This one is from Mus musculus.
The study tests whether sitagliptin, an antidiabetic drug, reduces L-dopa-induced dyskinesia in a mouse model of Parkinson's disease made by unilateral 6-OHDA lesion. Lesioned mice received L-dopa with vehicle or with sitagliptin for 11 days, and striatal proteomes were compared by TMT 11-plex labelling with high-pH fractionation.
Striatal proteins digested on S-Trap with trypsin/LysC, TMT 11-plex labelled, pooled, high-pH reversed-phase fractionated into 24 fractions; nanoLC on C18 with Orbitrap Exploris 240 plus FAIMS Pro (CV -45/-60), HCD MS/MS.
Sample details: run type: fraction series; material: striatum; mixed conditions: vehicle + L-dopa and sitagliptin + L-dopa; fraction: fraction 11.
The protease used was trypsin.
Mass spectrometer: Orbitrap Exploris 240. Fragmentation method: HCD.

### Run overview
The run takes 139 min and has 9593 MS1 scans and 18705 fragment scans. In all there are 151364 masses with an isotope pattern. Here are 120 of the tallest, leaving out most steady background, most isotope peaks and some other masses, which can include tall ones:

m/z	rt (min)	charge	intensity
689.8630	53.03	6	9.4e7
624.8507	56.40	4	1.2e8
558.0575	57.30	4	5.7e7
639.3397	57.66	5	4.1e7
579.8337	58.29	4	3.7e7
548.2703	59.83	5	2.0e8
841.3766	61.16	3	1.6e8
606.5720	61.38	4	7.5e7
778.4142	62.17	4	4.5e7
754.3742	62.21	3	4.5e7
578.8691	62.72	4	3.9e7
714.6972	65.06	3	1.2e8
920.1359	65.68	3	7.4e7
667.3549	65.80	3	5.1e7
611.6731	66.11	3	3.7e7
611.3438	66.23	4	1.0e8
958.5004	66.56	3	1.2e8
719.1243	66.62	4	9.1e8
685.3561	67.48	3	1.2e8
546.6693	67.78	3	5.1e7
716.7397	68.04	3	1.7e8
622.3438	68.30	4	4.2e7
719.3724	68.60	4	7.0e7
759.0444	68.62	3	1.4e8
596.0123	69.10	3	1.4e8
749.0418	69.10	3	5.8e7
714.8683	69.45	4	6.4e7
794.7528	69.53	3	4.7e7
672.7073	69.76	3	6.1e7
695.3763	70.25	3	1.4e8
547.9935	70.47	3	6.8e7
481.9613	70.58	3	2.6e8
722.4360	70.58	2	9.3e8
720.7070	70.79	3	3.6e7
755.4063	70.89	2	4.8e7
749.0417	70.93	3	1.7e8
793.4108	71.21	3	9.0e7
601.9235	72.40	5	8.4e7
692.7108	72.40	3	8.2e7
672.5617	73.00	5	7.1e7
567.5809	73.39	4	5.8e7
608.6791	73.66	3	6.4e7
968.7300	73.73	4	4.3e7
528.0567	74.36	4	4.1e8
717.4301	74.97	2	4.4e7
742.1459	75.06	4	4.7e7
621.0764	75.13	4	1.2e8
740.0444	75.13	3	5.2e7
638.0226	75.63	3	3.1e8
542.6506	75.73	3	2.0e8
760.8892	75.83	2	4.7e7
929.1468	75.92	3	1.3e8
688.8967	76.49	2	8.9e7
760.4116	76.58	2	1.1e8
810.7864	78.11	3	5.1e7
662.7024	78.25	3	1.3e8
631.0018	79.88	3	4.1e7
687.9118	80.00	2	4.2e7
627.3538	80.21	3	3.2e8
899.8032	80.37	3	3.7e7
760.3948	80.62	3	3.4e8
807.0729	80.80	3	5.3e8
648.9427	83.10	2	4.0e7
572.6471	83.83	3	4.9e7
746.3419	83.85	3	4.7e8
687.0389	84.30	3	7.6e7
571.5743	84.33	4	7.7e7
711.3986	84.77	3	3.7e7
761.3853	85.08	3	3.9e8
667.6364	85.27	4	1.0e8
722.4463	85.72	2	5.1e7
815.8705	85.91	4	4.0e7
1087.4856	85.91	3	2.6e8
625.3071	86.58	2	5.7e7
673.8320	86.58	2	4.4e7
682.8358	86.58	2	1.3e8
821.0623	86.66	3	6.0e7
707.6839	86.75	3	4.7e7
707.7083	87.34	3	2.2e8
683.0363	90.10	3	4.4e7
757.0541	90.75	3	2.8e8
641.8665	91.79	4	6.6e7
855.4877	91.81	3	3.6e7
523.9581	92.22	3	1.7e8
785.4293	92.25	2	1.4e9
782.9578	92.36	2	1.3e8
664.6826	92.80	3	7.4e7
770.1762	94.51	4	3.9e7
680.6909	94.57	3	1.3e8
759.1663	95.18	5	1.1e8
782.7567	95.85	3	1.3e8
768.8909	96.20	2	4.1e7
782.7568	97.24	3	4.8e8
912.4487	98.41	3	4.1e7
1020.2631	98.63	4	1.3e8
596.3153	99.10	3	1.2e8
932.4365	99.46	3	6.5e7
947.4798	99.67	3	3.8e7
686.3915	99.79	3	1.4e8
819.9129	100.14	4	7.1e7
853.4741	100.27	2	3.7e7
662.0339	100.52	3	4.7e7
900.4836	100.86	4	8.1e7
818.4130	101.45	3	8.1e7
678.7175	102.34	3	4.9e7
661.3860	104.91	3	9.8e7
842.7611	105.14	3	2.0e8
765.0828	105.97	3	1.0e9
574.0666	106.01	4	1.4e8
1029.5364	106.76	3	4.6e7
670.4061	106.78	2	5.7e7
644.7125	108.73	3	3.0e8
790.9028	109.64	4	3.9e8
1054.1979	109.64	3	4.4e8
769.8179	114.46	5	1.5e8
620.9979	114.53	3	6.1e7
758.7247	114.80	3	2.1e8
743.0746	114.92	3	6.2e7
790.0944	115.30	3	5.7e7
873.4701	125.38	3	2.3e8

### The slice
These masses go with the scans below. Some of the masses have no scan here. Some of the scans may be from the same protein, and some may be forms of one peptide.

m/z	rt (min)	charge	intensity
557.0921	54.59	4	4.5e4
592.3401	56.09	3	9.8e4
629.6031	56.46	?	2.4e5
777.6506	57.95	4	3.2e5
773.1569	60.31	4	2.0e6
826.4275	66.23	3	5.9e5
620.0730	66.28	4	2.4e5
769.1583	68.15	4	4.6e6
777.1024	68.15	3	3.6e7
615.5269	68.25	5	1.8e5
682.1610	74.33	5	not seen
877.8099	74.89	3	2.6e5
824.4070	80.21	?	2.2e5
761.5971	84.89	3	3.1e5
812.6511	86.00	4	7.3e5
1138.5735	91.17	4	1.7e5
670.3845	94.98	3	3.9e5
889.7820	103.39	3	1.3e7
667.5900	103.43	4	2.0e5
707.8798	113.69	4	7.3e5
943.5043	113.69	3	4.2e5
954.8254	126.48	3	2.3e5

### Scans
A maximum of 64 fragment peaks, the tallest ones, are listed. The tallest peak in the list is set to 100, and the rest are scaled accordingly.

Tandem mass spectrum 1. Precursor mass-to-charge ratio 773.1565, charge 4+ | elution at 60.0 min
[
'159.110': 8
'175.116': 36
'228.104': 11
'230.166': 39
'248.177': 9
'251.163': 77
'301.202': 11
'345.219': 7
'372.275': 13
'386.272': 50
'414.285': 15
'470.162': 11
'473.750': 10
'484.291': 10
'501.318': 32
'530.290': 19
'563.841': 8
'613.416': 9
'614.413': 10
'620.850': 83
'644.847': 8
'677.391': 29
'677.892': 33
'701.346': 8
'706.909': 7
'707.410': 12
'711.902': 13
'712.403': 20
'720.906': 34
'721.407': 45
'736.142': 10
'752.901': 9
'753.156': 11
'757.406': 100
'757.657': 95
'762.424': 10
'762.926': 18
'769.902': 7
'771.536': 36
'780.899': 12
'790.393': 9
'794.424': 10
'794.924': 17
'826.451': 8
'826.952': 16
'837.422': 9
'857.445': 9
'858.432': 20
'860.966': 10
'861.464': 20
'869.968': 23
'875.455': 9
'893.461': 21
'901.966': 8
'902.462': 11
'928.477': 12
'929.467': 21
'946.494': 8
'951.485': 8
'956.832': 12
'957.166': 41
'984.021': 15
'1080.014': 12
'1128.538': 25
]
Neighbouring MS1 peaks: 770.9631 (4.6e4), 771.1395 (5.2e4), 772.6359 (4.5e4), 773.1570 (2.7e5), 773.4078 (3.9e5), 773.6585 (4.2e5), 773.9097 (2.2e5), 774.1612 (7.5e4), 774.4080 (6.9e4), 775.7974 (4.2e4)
Putative peptide: [+229.1629]-ALK[+229.1629]PPC[+57.0215]DLSM[+15.9949]QSVEIAGTTDGIRR
Conf.: firm
Annotation:
y1	175.116
intact tag	230.166
y4 2+	251.163
b1	301.202
b3 2+	386.272
b2	414.285
internal-PPC[+57.0215]D	470.162
y9 2+	473.750
y4-NH3	484.291
y4	501.318
y10 2+	530.290
b7 2+	620.850
b8 2+	677.391
b8 2+ iso1	677.892
b9-H2O 2+	711.902
b9-H2O 2+ iso1	712.403
b9 2+	720.906
b9 2+ iso1	721.407
b3	771.536
b10 2+	794.424
b10 2+ iso1	794.924
y8-H2O	857.445
y8-NH3	858.432
y8	875.455
b12-NH3 2+	893.461
b12 2+	901.966
b12 2+ iso1	902.462
y9-H2O	928.477
y9-NH3	929.467
y9	946.494

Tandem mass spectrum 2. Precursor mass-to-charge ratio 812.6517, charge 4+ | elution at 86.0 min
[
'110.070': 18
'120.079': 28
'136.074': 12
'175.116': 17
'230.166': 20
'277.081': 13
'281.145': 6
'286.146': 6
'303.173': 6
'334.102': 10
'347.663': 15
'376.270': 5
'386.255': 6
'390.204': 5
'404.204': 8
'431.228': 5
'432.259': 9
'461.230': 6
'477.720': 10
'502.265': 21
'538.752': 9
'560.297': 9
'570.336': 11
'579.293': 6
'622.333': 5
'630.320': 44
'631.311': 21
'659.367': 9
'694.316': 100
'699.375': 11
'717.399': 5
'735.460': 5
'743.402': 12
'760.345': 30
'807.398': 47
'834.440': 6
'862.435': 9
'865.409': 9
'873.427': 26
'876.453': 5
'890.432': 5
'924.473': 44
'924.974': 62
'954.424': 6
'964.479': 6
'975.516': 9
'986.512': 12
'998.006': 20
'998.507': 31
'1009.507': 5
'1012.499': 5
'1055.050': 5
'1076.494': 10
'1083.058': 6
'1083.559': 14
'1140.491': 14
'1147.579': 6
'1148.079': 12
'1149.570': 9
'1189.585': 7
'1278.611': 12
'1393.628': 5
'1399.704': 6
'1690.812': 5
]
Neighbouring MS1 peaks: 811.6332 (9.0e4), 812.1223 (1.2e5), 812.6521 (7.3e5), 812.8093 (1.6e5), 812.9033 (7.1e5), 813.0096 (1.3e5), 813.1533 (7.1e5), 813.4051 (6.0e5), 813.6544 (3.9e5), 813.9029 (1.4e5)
Putative peptide: [+229.1629]-TTM[+15.9949]DLM[+15.9949]EGIFPK[+229.1629]DEYLLEEAQQR
Conf.: firm
Annotation:
immonium F	120.079
immonium Y	136.074
y1	175.116
intact tag	230.166
internal-M[+15.9949]E	277.081
y2-NH3	286.146
y2	303.173
internal-M[+15.9949]EG	334.102
y3	431.228
b2	432.259
y4	502.265
internal-PK[+229.1629]D	570.336
b3	579.293
b4-CH4SO	630.320
y5	631.311
b4	694.316
internal-PK[+229.1629]DE	699.375
internal-FPK[+229.1629]D	717.399
b5-CH4SO	743.402
y6	760.345
b5	807.398
internal-PK[+229.1629]DEY	862.435
y7	873.427
y20 3+	890.432
y13 2+	924.473
y13 2+ iso1	924.974
b6	954.424
internal-PK[+229.1629]DEYL	975.516
y8	986.512
y14 2+	998.006
y14 2+ iso1	998.507
b8-CH4SO	1076.494
y16 2+	1083.058
y16 2+ iso1	1083.559
b8	1140.491
y17 2+	1147.579
y17 2+ iso1	1148.079
y9	1149.570
y10	1278.611
y11	1393.628

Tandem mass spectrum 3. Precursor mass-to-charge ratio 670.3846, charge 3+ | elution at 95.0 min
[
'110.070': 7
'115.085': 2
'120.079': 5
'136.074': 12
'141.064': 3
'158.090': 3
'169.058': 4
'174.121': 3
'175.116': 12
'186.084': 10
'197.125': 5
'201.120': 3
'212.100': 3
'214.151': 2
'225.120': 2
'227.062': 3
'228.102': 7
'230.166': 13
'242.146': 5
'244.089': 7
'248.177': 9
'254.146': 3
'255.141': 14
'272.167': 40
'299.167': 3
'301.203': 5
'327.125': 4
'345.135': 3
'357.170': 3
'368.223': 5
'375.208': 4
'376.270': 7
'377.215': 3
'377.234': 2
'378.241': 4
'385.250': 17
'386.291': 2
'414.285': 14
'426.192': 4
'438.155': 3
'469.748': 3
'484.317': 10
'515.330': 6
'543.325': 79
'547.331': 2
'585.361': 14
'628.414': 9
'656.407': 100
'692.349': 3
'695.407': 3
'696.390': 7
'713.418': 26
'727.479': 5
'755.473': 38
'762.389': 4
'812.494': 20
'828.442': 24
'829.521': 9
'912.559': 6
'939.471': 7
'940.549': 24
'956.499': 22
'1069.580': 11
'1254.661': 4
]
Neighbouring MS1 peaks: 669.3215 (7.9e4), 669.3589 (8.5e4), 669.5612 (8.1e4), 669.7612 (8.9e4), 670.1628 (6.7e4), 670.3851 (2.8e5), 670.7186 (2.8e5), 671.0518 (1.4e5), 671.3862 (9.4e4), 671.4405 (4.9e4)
Putative peptide: [+229.1629]-ALELVGQLQDQTVLPR
Conf.: firm
Annotation:
y1-NH3	158.090
y1	175.116
internal-GQ	186.084
internal-TV	201.120
internal-QL-CO	214.151
intact tag	230.166
internal-QL	242.146
internal-QD	244.089
y2-NH3	255.141
y2	272.167
internal-GQL	299.167
b1	301.203
internal-DQT-H2O	327.125
internal-DQT	345.135
internal-LQD	357.170
y3-NH3	368.223
y3	385.250
a2	386.291
b2	414.285
y8-H2O 2+	469.748
y4	484.317
a3	515.330
b3	543.325
y5	585.361
a4	628.414
b4	656.407
y6-H2O	695.407
y6-NH3	696.390
y6	713.418
a5	727.479
b5	755.473
b6	812.494
y7	828.442
a7	912.559
y8-NH3	939.471
b7	940.549
y8	956.499
y9	1069.580
y11	1254.661

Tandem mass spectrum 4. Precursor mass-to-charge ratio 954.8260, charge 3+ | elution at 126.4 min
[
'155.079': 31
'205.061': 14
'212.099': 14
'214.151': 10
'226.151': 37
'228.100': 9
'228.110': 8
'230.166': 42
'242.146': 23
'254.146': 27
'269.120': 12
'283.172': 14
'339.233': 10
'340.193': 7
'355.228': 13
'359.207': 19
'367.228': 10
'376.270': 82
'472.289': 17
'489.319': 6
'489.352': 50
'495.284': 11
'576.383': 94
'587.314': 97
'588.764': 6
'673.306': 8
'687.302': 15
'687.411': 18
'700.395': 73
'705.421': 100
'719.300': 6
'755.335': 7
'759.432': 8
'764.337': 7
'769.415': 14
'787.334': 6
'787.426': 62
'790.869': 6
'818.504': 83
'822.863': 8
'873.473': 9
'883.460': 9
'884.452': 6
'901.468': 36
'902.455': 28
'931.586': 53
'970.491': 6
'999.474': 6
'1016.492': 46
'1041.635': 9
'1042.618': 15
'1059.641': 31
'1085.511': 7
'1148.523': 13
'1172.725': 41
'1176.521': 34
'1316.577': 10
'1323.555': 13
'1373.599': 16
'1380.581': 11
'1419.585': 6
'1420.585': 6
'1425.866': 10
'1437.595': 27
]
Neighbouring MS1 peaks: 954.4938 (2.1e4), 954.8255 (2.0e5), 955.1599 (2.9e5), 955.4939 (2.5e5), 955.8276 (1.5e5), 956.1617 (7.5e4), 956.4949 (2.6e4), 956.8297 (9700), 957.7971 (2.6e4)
Putative peptide: [+229.1629]-ELDLSNN[+0.9840]C[+57.0215]M[+15.9949]GGPGVLQLLESLK[+229.1629]
Conf.: fair
Next best: [+229.1629]-ELDLSN[+0.9840]NC[+57.0215]M[+15.9949]GGPGVLQLLESLK[+229.1629] (speculative)
Too few site-determining ions to place the modification firmly.
Annotation (top candidate):
internal-GP	155.079
internal-M[+15.9949]G	205.061
internal-GGP	212.099
internal-LQ-CO	214.151
intact tag	230.166
internal-LQ	242.146
internal-PGV	254.146
internal-GGPG	269.120
internal-LQL	355.228
b1	359.207
internal-PGVL	367.228
y1	376.270
b2	472.289
y2	489.352
internal-PGVLQ	495.284
y3	576.383
b3	587.314
y4-H2O	687.411
b4	700.395
y4	705.421
a5	759.432
b5-H2O	769.415
b5	787.426
y5	818.504
a6	873.473
b6-H2O	883.460
b6	901.468
y6	931.586
b7-NH3	999.474
b7	1016.492
y7-H2O	1041.635
y7-NH3	1042.618
y7	1059.641
a8	1148.523
y8	1172.725
b8	1176.521
b10-CH4SO	1316.577
b9	1323.555
b11-CH4SO	1373.599
b10	1380.581
b11-H2O	1419.585
b11-H2O iso1	1420.585
y11	1425.866
b11	1437.595

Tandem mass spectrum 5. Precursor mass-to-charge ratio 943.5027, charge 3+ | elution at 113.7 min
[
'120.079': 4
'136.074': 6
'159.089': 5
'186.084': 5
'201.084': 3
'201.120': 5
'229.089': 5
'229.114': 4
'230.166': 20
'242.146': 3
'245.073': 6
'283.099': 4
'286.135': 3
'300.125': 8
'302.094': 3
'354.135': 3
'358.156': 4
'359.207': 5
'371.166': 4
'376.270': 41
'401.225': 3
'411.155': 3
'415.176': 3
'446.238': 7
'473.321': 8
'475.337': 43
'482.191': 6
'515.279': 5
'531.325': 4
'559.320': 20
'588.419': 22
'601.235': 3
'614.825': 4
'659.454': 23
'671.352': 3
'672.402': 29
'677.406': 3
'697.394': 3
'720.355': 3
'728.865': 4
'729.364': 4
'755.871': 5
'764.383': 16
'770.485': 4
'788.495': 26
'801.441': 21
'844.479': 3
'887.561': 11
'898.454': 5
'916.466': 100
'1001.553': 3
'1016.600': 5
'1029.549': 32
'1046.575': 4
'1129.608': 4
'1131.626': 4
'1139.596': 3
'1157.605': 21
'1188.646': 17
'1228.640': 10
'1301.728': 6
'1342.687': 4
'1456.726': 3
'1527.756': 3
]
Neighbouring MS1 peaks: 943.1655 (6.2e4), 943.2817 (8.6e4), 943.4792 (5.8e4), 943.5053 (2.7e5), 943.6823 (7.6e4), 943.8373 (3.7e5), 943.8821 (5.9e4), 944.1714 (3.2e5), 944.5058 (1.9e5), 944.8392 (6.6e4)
Putative peptide: [+229.1629]-ESLLEDIQANNALGDEVEAIVK[+229.1629]
Conf.: firm
Annotation:
internal-AN	186.084
internal-EA	201.084
internal-SL	201.120
internal-NN	229.089
internal-DI	229.114
intact tag	230.166
internal-IQ	242.146
internal-ED	245.073
internal-LGD	286.135
internal-ANN	300.125
internal-GDE	302.094
internal-LED	358.156
b1	359.207
y1	376.270
internal-LGDE	415.176
b2	446.238
y2	475.337
a3	531.325
b3	559.320
y3	588.419
y4	659.454
b4	672.402
y5-H2O	770.485
y5	788.495
b5	801.441
y6	887.561
b6-H2O	898.454
b6	916.466
a7	1001.553
y7	1016.600
b7	1029.549
a8	1129.608
y8	1131.626
b8-H2O	1139.596
b8	1157.605
y9	1188.646
b9	1228.640
y10	1301.728
b10	1342.687
b11	1456.726
b12	1527.756

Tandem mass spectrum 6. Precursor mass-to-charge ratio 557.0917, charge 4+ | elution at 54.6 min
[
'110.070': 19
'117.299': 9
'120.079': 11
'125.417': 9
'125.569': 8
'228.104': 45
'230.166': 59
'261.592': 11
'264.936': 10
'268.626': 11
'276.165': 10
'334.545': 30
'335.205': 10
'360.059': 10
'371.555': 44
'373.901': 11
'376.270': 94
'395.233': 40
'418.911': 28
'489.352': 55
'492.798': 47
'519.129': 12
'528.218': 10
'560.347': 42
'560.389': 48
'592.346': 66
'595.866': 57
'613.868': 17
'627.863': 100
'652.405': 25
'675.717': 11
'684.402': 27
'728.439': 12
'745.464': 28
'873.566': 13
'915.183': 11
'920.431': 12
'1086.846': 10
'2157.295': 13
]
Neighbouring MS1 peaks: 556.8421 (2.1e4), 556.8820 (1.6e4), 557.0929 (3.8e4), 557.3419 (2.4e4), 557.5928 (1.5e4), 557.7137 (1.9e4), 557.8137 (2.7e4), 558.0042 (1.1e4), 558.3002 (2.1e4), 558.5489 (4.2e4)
Putative peptide: [+229.1629]-K[+229.1629]LM[+15.9949]HQAALLGQALK[+229.1629]
Conf.: firm
Annotation:
immonium H	110.070
intact tag	230.166
b5 3+	371.555
y1	376.270
b6 3+	395.233
b7 3+	418.911
y2	489.352
b4 2+	492.798
y3	560.389
b6 2+	592.346
b7 2+	627.863
b8 2+	684.402
y5-NH3	728.439
y5	745.464

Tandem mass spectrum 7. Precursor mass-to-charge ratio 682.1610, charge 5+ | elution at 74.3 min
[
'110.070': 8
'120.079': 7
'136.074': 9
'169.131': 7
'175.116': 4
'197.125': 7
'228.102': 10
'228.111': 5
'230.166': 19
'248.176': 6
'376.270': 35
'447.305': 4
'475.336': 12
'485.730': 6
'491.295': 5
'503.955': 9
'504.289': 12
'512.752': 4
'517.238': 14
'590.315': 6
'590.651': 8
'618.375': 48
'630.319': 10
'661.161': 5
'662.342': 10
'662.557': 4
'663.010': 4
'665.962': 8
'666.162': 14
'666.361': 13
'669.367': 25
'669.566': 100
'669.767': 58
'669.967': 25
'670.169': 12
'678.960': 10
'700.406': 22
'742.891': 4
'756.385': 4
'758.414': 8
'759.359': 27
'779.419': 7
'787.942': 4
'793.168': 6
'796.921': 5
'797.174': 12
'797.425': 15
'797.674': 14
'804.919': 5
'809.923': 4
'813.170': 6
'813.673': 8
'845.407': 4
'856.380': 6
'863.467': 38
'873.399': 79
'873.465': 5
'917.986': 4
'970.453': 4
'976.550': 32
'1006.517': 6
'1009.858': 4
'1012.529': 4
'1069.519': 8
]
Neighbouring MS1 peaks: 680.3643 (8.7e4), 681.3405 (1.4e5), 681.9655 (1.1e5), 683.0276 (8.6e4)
Putative peptide: [+229.1629]-LEGDDNPVQLIYFVENQDGERLSAVK[+229.1629]
Conf.: tentative
Annotation:
immonium F	120.079
immonium Y	136.074
intact tag	230.166
y1	376.270
y2	475.336
y10 2+	666.361
b5	759.359
a6	845.407
b6-NH3	856.380
b6	873.399
b7	970.453
b8	1069.519

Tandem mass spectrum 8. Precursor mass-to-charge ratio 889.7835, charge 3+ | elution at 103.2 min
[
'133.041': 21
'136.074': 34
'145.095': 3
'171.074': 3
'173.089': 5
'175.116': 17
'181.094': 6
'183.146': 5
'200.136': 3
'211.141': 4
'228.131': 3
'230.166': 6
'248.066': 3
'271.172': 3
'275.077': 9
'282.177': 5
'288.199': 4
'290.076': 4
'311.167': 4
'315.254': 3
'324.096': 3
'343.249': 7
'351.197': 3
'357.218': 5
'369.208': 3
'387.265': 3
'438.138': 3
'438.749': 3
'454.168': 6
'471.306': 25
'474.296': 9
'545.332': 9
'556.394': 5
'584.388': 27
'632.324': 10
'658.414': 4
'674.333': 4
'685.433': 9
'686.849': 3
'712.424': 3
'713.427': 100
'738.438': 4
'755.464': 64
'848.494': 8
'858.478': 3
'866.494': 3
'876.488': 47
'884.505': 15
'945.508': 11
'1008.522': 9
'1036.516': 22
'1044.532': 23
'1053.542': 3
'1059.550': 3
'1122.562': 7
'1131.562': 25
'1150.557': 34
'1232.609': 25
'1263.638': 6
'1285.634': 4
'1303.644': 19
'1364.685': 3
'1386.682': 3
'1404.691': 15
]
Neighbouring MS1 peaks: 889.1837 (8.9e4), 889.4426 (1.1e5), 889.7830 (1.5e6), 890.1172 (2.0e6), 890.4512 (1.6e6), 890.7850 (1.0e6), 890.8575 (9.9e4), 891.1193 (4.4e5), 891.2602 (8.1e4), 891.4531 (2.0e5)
Putative peptide: [+229.1629]-LQLEYC[+57.0215]NLTATSC[+57.0215]EPLASVLR
Conf.: firm
Annotation:
immonium C(cam)	133.041
immonium Y	136.074
internal-TA-CO	145.095
internal-TA	173.089
y1	175.116
internal-PL-CO	183.146
internal-NL-CO	200.136
internal-PL	211.141
internal-NL	228.131
intact tag	230.166
internal-SC[+57.0215]	248.066
y2-NH3	271.172
internal-C[+57.0215]N	275.077
internal-PLA	282.177
y2	288.199
internal-C[+57.0215]E	290.076
a1	315.254
internal-YC[+57.0215]	324.096
b1	343.249
internal-PLAS	369.208
y3	387.265
internal-YC[+57.0215]N	438.138
b2	471.306
y4	474.296
y5	545.332
a3	556.394
b3	584.388
y6	658.414
a4	685.433
b4	713.427
y7-NH3	738.438
y7	755.464
a5	848.494
b5-H2O	858.478
y8-H2O	866.494
b5	876.488
y8	884.505
a6	1008.522
b6	1036.516
y9	1044.532
a7	1122.562
y10	1131.562
b7	1150.557
y11	1232.609
b8	1263.638
y12-H2O	1285.634
y12	1303.644
b9	1364.685
y13-H2O	1386.682
y13	1404.691

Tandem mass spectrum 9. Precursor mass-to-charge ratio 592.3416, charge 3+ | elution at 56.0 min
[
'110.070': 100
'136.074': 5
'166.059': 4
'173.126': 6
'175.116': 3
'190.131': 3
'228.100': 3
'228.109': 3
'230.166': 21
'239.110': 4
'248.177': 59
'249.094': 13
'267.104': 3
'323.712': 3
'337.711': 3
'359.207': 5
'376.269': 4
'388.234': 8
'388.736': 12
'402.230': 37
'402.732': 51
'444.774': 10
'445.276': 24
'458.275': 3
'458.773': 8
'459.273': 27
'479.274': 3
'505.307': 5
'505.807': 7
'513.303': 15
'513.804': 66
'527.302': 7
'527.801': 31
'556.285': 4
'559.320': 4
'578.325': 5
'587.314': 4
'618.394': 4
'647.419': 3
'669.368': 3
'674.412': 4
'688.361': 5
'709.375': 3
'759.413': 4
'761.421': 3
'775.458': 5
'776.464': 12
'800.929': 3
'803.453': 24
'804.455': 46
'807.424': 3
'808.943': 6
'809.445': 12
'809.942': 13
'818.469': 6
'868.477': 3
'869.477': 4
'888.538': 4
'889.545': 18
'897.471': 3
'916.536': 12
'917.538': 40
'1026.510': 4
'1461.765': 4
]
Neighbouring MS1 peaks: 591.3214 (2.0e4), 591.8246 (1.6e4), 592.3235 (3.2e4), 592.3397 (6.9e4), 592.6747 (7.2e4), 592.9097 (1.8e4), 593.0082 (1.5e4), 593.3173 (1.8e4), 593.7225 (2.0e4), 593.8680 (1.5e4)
Putative peptide: [+229.1629]-EVETLRAELEK[+229.1629]
Conf.: good
Annotation:
intact tag	230.166
b1	359.207
y1	376.269
b2	458.275
b6 2+	479.274
y2	505.307
a3	559.320
b3	587.314
y3	618.394
b4	688.361
y5	818.469

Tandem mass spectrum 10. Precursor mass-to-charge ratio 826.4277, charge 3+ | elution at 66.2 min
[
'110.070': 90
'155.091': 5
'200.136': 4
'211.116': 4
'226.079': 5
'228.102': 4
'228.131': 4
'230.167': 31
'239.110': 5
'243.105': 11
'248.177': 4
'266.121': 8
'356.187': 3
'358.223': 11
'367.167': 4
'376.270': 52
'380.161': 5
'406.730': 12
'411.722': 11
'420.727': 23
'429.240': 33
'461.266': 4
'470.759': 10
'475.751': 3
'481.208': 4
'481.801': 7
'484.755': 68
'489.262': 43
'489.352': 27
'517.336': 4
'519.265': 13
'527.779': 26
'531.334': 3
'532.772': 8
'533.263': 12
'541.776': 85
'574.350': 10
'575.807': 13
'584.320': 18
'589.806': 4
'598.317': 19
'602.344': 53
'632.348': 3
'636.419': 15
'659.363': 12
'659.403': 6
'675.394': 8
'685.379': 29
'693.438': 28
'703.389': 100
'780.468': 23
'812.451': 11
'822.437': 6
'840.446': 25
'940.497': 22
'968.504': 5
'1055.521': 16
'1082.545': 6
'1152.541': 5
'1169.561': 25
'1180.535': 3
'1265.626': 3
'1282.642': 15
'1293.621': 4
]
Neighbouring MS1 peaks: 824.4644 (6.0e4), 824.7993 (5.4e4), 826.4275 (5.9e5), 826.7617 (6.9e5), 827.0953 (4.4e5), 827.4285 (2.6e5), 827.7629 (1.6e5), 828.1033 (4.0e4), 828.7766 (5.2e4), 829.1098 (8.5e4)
Putative peptide: [+229.1629]-GAMITHQNIINDC[+57.0215]SGFIK[+229.1629]
Conf.: firm
Annotation:
immonium H	110.070
internal-NI-CO	200.136
internal-TH-CO	211.116
internal-NI	228.131
intact tag	230.167
internal-TH	239.110
internal-QN	243.105
internal-HQ	266.121
internal-QNI	356.187
b2	358.223
internal-THQ	367.167
y1	376.270
internal-HQN	380.161
b6-H2O 2+	411.722
b6 2+	420.727
a3	461.266
b7-H2O 2+	475.751
internal-THQN	481.208
b7 2+	484.755
b3	489.262
y2	489.352
y7-H2O 2+	519.265
b8-H2O 2+	532.772
b8-NH3 2+	533.263
b8 2+	541.776
a4	574.350
b9-NH3 2+	589.806
b9 2+	598.317
b4	602.344
y3	636.419
a5	675.394
b5-H2O	685.379
y4	693.438
b5	703.389
y5	780.468
a6	812.451
b6-H2O	822.437
b6	840.446
y6	940.497
b7	968.504
y7	1055.521
b8	1082.545
y8-NH3	1152.541
y8	1169.561
y9-NH3	1265.626
y9	1282.642

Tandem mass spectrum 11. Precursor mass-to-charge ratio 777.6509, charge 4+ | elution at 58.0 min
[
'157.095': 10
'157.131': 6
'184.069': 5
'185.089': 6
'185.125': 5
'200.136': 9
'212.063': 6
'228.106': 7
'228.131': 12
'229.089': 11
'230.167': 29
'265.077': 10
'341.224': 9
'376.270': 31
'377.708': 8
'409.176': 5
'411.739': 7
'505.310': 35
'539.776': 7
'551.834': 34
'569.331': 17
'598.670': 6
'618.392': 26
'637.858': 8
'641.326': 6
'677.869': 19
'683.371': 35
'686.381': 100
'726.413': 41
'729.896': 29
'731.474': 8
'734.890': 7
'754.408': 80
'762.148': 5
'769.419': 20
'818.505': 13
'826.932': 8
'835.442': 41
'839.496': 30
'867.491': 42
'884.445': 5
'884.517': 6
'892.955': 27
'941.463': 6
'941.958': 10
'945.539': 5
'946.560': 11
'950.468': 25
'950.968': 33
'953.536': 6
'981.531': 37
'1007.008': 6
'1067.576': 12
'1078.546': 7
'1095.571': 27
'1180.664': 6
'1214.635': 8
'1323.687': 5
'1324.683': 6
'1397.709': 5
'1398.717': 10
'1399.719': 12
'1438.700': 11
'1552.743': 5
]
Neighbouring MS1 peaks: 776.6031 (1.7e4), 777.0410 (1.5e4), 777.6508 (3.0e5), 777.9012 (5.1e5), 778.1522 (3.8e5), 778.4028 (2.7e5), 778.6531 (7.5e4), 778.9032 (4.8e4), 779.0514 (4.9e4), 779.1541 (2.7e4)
Putative peptide: LARVENALNNLDDNPSPGDRQSLLEK[+229.1629]
Conf.: firm
Annotation:
internal-PS-CO	157.095
a2	157.131
internal-PS	185.089
b2	185.125
internal-LN-CO	200.136
internal-LN	228.131
internal-NN	229.089
intact tag	230.167
b3	341.224
y1	376.270
b7 2+	377.708
y2	505.310
b10-NH3 2+	539.776
y7 2+	551.834
b5	569.331
y3	618.392
y9 2+	637.858
y10-NH3 2+	677.869
b6	683.371
y10 2+	686.381
a7	726.413
y11 2+	729.896
y4	731.474
b7	754.408
y12-H2O 2+	769.419
y5	818.505
y13-NH3 2+	826.932
y13 2+	835.442
a8	839.496
b8	867.491
y14-NH3 2+	884.445
y14 2+	892.955
y15-H2O 2+	941.463
y15-NH3 2+	941.958
y6	946.560
y15 2+	950.468
y15 2+ iso1	950.968
a9	953.536
b9	981.531
y16 2+	1007.008
a10	1067.576
b10-NH3	1078.546
b10	1095.571
b12	1323.687
b12 iso1	1324.683
b13	1438.700
b14	1552.743

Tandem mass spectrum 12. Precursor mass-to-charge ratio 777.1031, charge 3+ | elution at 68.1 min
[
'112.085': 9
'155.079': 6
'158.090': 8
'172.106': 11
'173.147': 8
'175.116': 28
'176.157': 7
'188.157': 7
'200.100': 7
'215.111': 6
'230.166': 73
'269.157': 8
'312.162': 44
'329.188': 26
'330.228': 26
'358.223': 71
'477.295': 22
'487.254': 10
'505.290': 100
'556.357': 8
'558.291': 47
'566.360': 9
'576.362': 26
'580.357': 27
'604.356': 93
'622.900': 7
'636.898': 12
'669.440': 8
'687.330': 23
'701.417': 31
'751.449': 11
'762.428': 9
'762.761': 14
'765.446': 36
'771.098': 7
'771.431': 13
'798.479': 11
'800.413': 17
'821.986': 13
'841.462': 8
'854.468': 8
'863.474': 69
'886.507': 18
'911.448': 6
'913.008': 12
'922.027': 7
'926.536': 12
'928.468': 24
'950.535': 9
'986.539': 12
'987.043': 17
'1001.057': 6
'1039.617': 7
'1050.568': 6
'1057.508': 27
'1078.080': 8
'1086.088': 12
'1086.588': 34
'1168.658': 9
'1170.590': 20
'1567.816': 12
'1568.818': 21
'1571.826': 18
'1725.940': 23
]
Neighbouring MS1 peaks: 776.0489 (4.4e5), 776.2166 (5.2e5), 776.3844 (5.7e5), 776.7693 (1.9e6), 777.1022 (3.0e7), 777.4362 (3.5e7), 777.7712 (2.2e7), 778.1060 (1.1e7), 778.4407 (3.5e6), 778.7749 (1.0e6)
Putative peptide: [+229.1629]-QFVPTK[+229.1629]IEQIEAGTPGR
Conf.: firm
Annotation:
immonium R-NH3	112.085
internal-PG	155.079
y1-NH3	158.090
y1	175.116
y2-NH3	215.111
intact tag	230.166
y3-NH3	312.162
y3	329.188
a1	330.228
b1	358.223
a2	477.295
y5	487.254
b2	505.290
internal-PTK[+229.1629]	556.357
y6	558.291
a3	576.362
b6 2+	580.357
b3	604.356
b7 2+	636.898
internal-PTK[+229.1629]I	669.440
y7	687.330
b9 2+	765.446
precursor-H2O 3+	771.098
precursor-NH3 3+	771.431
internal-PTK[+229.1629]IE	798.479
y8	800.413
b10 2+	821.986
y14-H2O 2+	854.468
y14 2+	863.474
b11 2+	886.507
y9-NH3	911.448
y15 2+	913.008
b12 2+	922.027
internal-PTK[+229.1629]IEQ	926.536
y9	928.468
b13 2+	950.535
y16 2+	986.539
y16 2+ iso1	987.043
b14 2+	1001.057
y10	1057.508
y11	1170.590
y14	1725.940

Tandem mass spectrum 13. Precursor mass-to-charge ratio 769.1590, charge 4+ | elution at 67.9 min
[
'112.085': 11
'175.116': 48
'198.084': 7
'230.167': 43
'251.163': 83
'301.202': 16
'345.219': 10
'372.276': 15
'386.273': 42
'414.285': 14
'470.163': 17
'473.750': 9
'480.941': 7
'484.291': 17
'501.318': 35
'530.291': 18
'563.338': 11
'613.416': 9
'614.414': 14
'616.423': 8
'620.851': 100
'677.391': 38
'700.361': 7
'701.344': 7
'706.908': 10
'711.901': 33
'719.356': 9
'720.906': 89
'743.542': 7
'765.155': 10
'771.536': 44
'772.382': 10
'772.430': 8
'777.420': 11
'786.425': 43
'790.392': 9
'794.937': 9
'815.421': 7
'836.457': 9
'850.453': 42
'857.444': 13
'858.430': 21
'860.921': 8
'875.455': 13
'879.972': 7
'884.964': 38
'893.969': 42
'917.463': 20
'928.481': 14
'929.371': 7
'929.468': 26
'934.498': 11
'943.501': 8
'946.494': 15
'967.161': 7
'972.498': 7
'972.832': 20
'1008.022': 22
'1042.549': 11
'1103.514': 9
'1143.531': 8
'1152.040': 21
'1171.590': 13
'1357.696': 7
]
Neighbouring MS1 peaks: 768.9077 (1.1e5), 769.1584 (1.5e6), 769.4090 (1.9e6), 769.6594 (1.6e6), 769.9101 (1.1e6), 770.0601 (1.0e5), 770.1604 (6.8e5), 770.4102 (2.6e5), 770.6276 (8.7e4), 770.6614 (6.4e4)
Relative to scan 1, this peptide measures about 15.99 Da lighter. Recurring here: that scan's b9 2+, y1, y4, y4 2+, y8, y9, y9 2+ and y10 2+. Moved by the same mass, divided by the ion's charge: scan 1's b10 2+ to 786.425, b12 2+ to 893.969.
Putative peptide: [+229.1629]-ALK[+229.1629]PPC[+57.0215]DLSMQSVEIAGTTDGIRR
Conf.: firm
Annotation:
immonium R-NH3	112.085
y1	175.116
intact tag	230.167
y4 2+	251.163
b1	301.202
b3 2+	386.273
b2	414.285
internal-PPC[+57.0215]D	470.163
y9 2+	473.750
y4-NH3	484.291
y4	501.318
y10 2+	530.291
b6 2+	563.338
b7 2+	620.851
b8 2+	677.391
y6-NH3	700.361
b9-H2O 2+	711.901
b9 2+	720.906
a3	743.542
b3	771.536
b10-H2O 2+	777.420
b10 2+	786.425
b11 2+	850.453
y8-H2O	857.444
y8-NH3	858.430
y16 2+	860.921
y8	875.455
b12-H2O 2+	884.964
b12 2+	893.969
y17 2+	917.463
y9-H2O	928.481
y9-NH3	929.468
b13-H2O 2+	934.498
b13 2+	943.501
y9	946.494
b23 3+	967.161
b14 2+	1008.022
y10-NH3	1042.549
y20 2+	1103.514
y21-NH3 2+	1143.531
y21 2+	1152.040
y11-NH3	1171.590
y13-NH3	1357.696

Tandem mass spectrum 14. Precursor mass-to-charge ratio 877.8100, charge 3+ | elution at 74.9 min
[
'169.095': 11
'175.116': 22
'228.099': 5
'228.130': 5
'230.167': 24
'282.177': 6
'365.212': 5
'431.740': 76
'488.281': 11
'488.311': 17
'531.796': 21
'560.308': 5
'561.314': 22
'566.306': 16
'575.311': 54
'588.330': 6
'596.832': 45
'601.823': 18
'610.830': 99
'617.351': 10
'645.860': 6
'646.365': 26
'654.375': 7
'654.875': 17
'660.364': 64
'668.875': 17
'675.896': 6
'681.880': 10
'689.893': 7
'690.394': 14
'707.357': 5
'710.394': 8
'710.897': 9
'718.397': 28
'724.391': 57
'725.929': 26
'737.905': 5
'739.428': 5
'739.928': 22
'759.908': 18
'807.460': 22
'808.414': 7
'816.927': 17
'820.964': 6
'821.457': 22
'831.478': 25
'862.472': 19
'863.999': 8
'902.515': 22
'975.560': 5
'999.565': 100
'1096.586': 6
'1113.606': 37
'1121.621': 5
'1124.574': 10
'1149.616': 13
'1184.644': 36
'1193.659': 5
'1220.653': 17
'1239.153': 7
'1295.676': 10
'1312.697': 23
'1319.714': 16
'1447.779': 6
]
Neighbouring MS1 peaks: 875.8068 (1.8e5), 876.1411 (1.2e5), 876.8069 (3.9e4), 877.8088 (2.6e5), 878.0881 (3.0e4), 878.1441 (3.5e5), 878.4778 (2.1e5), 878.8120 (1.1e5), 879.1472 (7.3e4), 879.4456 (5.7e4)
Putative peptide: [+229.1629]-C[+57.0215]K[+229.1629]DISSAVQANPALTELSLR
Conf.: firm
Annotation:
internal-PA	169.095
y1	175.116
internal-VQ	228.130
intact tag	230.167
internal-PAL	282.177
b3 2+	431.740
b4 2+	488.281
y4	488.311
b5 2+	531.796
b6-H2O 2+	566.306
b6 2+	575.311
b7-H2O 2+	601.823
b7 2+	610.830
y5	617.351
b8 2+	660.364
y6	718.397
b9 2+	724.391
b10 2+	759.908
b11-NH3 2+	808.414
b11 2+	816.927
y7	831.478
b3	862.472
y8	902.515
b4	975.560
y9	999.565
y10-NH3	1096.586
y10	1113.606
y19 2+	1121.621
b6	1149.616
y11	1184.644
b7	1220.653
y12-NH3	1295.676
y12	1312.697
b8	1319.714
b9	1447.779

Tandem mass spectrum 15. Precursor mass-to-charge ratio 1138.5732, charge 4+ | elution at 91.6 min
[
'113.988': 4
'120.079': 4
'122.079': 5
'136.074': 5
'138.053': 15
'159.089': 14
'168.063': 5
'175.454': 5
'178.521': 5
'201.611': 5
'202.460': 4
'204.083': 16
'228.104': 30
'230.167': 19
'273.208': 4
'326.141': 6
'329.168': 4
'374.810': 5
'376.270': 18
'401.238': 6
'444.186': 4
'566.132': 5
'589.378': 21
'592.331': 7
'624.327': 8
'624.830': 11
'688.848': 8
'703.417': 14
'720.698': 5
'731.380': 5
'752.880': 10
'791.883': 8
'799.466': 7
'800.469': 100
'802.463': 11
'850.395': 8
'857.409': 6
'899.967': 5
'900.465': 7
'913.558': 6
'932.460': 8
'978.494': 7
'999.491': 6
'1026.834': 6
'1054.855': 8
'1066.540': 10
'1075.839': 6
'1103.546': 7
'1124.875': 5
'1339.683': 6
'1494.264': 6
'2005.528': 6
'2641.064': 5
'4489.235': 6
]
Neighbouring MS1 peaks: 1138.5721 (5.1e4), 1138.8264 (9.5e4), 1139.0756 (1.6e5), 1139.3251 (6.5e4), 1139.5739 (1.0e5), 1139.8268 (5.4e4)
Putative peptide: no peptide assigned

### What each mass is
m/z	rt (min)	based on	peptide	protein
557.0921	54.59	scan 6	[+229.1629]-K[+229.1629]LM[+15.9949]HQAALLGQALK[+229.1629]	Txnrd1
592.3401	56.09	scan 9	[+229.1629]-EVETLRAELEK[+229.1629]	Hip1r
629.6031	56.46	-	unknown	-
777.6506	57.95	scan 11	LARVENALNNLDDNPSPGDRQSLLEK[+229.1629]	Shroom2
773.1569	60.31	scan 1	[+229.1629]-ALK[+229.1629]PPC[+57.0215]DLSM[+15.9949]QSVEIAGTTDGIRR	Acsl1
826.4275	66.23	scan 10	[+229.1629]-GAMITHQNIINDC[+57.0215]SGFIK[+229.1629]	Acsl1
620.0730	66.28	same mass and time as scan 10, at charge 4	[+229.1629]-GAMITHQNIINDC[+57.0215]SGFIK[+229.1629]	Acsl1
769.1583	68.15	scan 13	[+229.1629]-ALK[+229.1629]PPC[+57.0215]DLSMQSVEIAGTTDGIRR	Acsl1
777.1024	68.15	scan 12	[+229.1629]-QFVPTK[+229.1629]IEQIEAGTPGR	Txnrd1
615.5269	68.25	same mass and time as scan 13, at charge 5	[+229.1629]-ALK[+229.1629]PPC[+57.0215]DLSMQSVEIAGTTDGIRR	Acsl1
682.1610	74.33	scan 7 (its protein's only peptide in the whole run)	[+229.1629]-LEGDDNPVQLIYFVENQDGERLSAVK[+229.1629] (uncertain)	Kiaa1549, if the peptide is right (rests on one peptide)
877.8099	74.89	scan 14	[+229.1629]-C[+57.0215]K[+229.1629]DISSAVQANPALTELSLR	Rnh1
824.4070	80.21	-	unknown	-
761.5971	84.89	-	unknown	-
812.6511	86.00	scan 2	[+229.1629]-TTM[+15.9949]DLM[+15.9949]EGIFPK[+229.1629]DEYLLEEAQQR	Shroom2
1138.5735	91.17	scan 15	unknown	-
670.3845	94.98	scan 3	[+229.1629]-ALELVGQLQDQTVLPR	Hip1r
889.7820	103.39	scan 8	[+229.1629]-LQLEYC[+57.0215]NLTATSC[+57.0215]EPLASVLR	Rnh1
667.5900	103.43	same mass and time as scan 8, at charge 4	[+229.1629]-LQLEYC[+57.0215]NLTATSC[+57.0215]EPLASVLR	Rnh1
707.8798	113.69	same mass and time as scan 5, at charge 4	[+229.1629]-ESLLEDIQANNALGDEVEAIVK[+229.1629]	Shroom2
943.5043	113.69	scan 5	[+229.1629]-ESLLEDIQANNALGDEVEAIVK[+229.1629]	Shroom2
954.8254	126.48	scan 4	[+229.1629]-ELDLSNN[+0.9840]C[+57.0215]M[+15.9949]GGPGVLQLLESLK[+229.1629] (site uncertain)	Rnh1

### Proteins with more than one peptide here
- Scans 1, 10 and 13: 2 peptides of Long-chain-fatty-acid--CoA ligase 1 (Acsl1, P41216). These scans cover residues 50-73 and 286-303 of its 699 residues.
- Scans 2, 5 and 11: 3 peptides of Protein Shroom2 (Shroom2, A2ALU4). These scans cover residues 1210-1232, 1321-1342 and 1374-1399 of its 1481 residues.
- Scans 3 and 9: 2 peptides of Huntingtin-interacting protein 1-related protein (Hip1r, Q9JKY5). These scans cover residues 362-372 and 732-747 of its 1068 residues.
- Scans 4, 8 and 14: 3 peptides of Ribonuclease inhibitor (Rnh1, Q91VI7). These scans cover residues 40-59, 142-162 and 397-418 of its 456 residues.
- Scans 6 and 12: 2 peptides of Thioredoxin reductase 1, cytoplasmic (Txnrd1, Q9JMH6). These scans cover residues 182-195 and 364-380 of its 613 residues.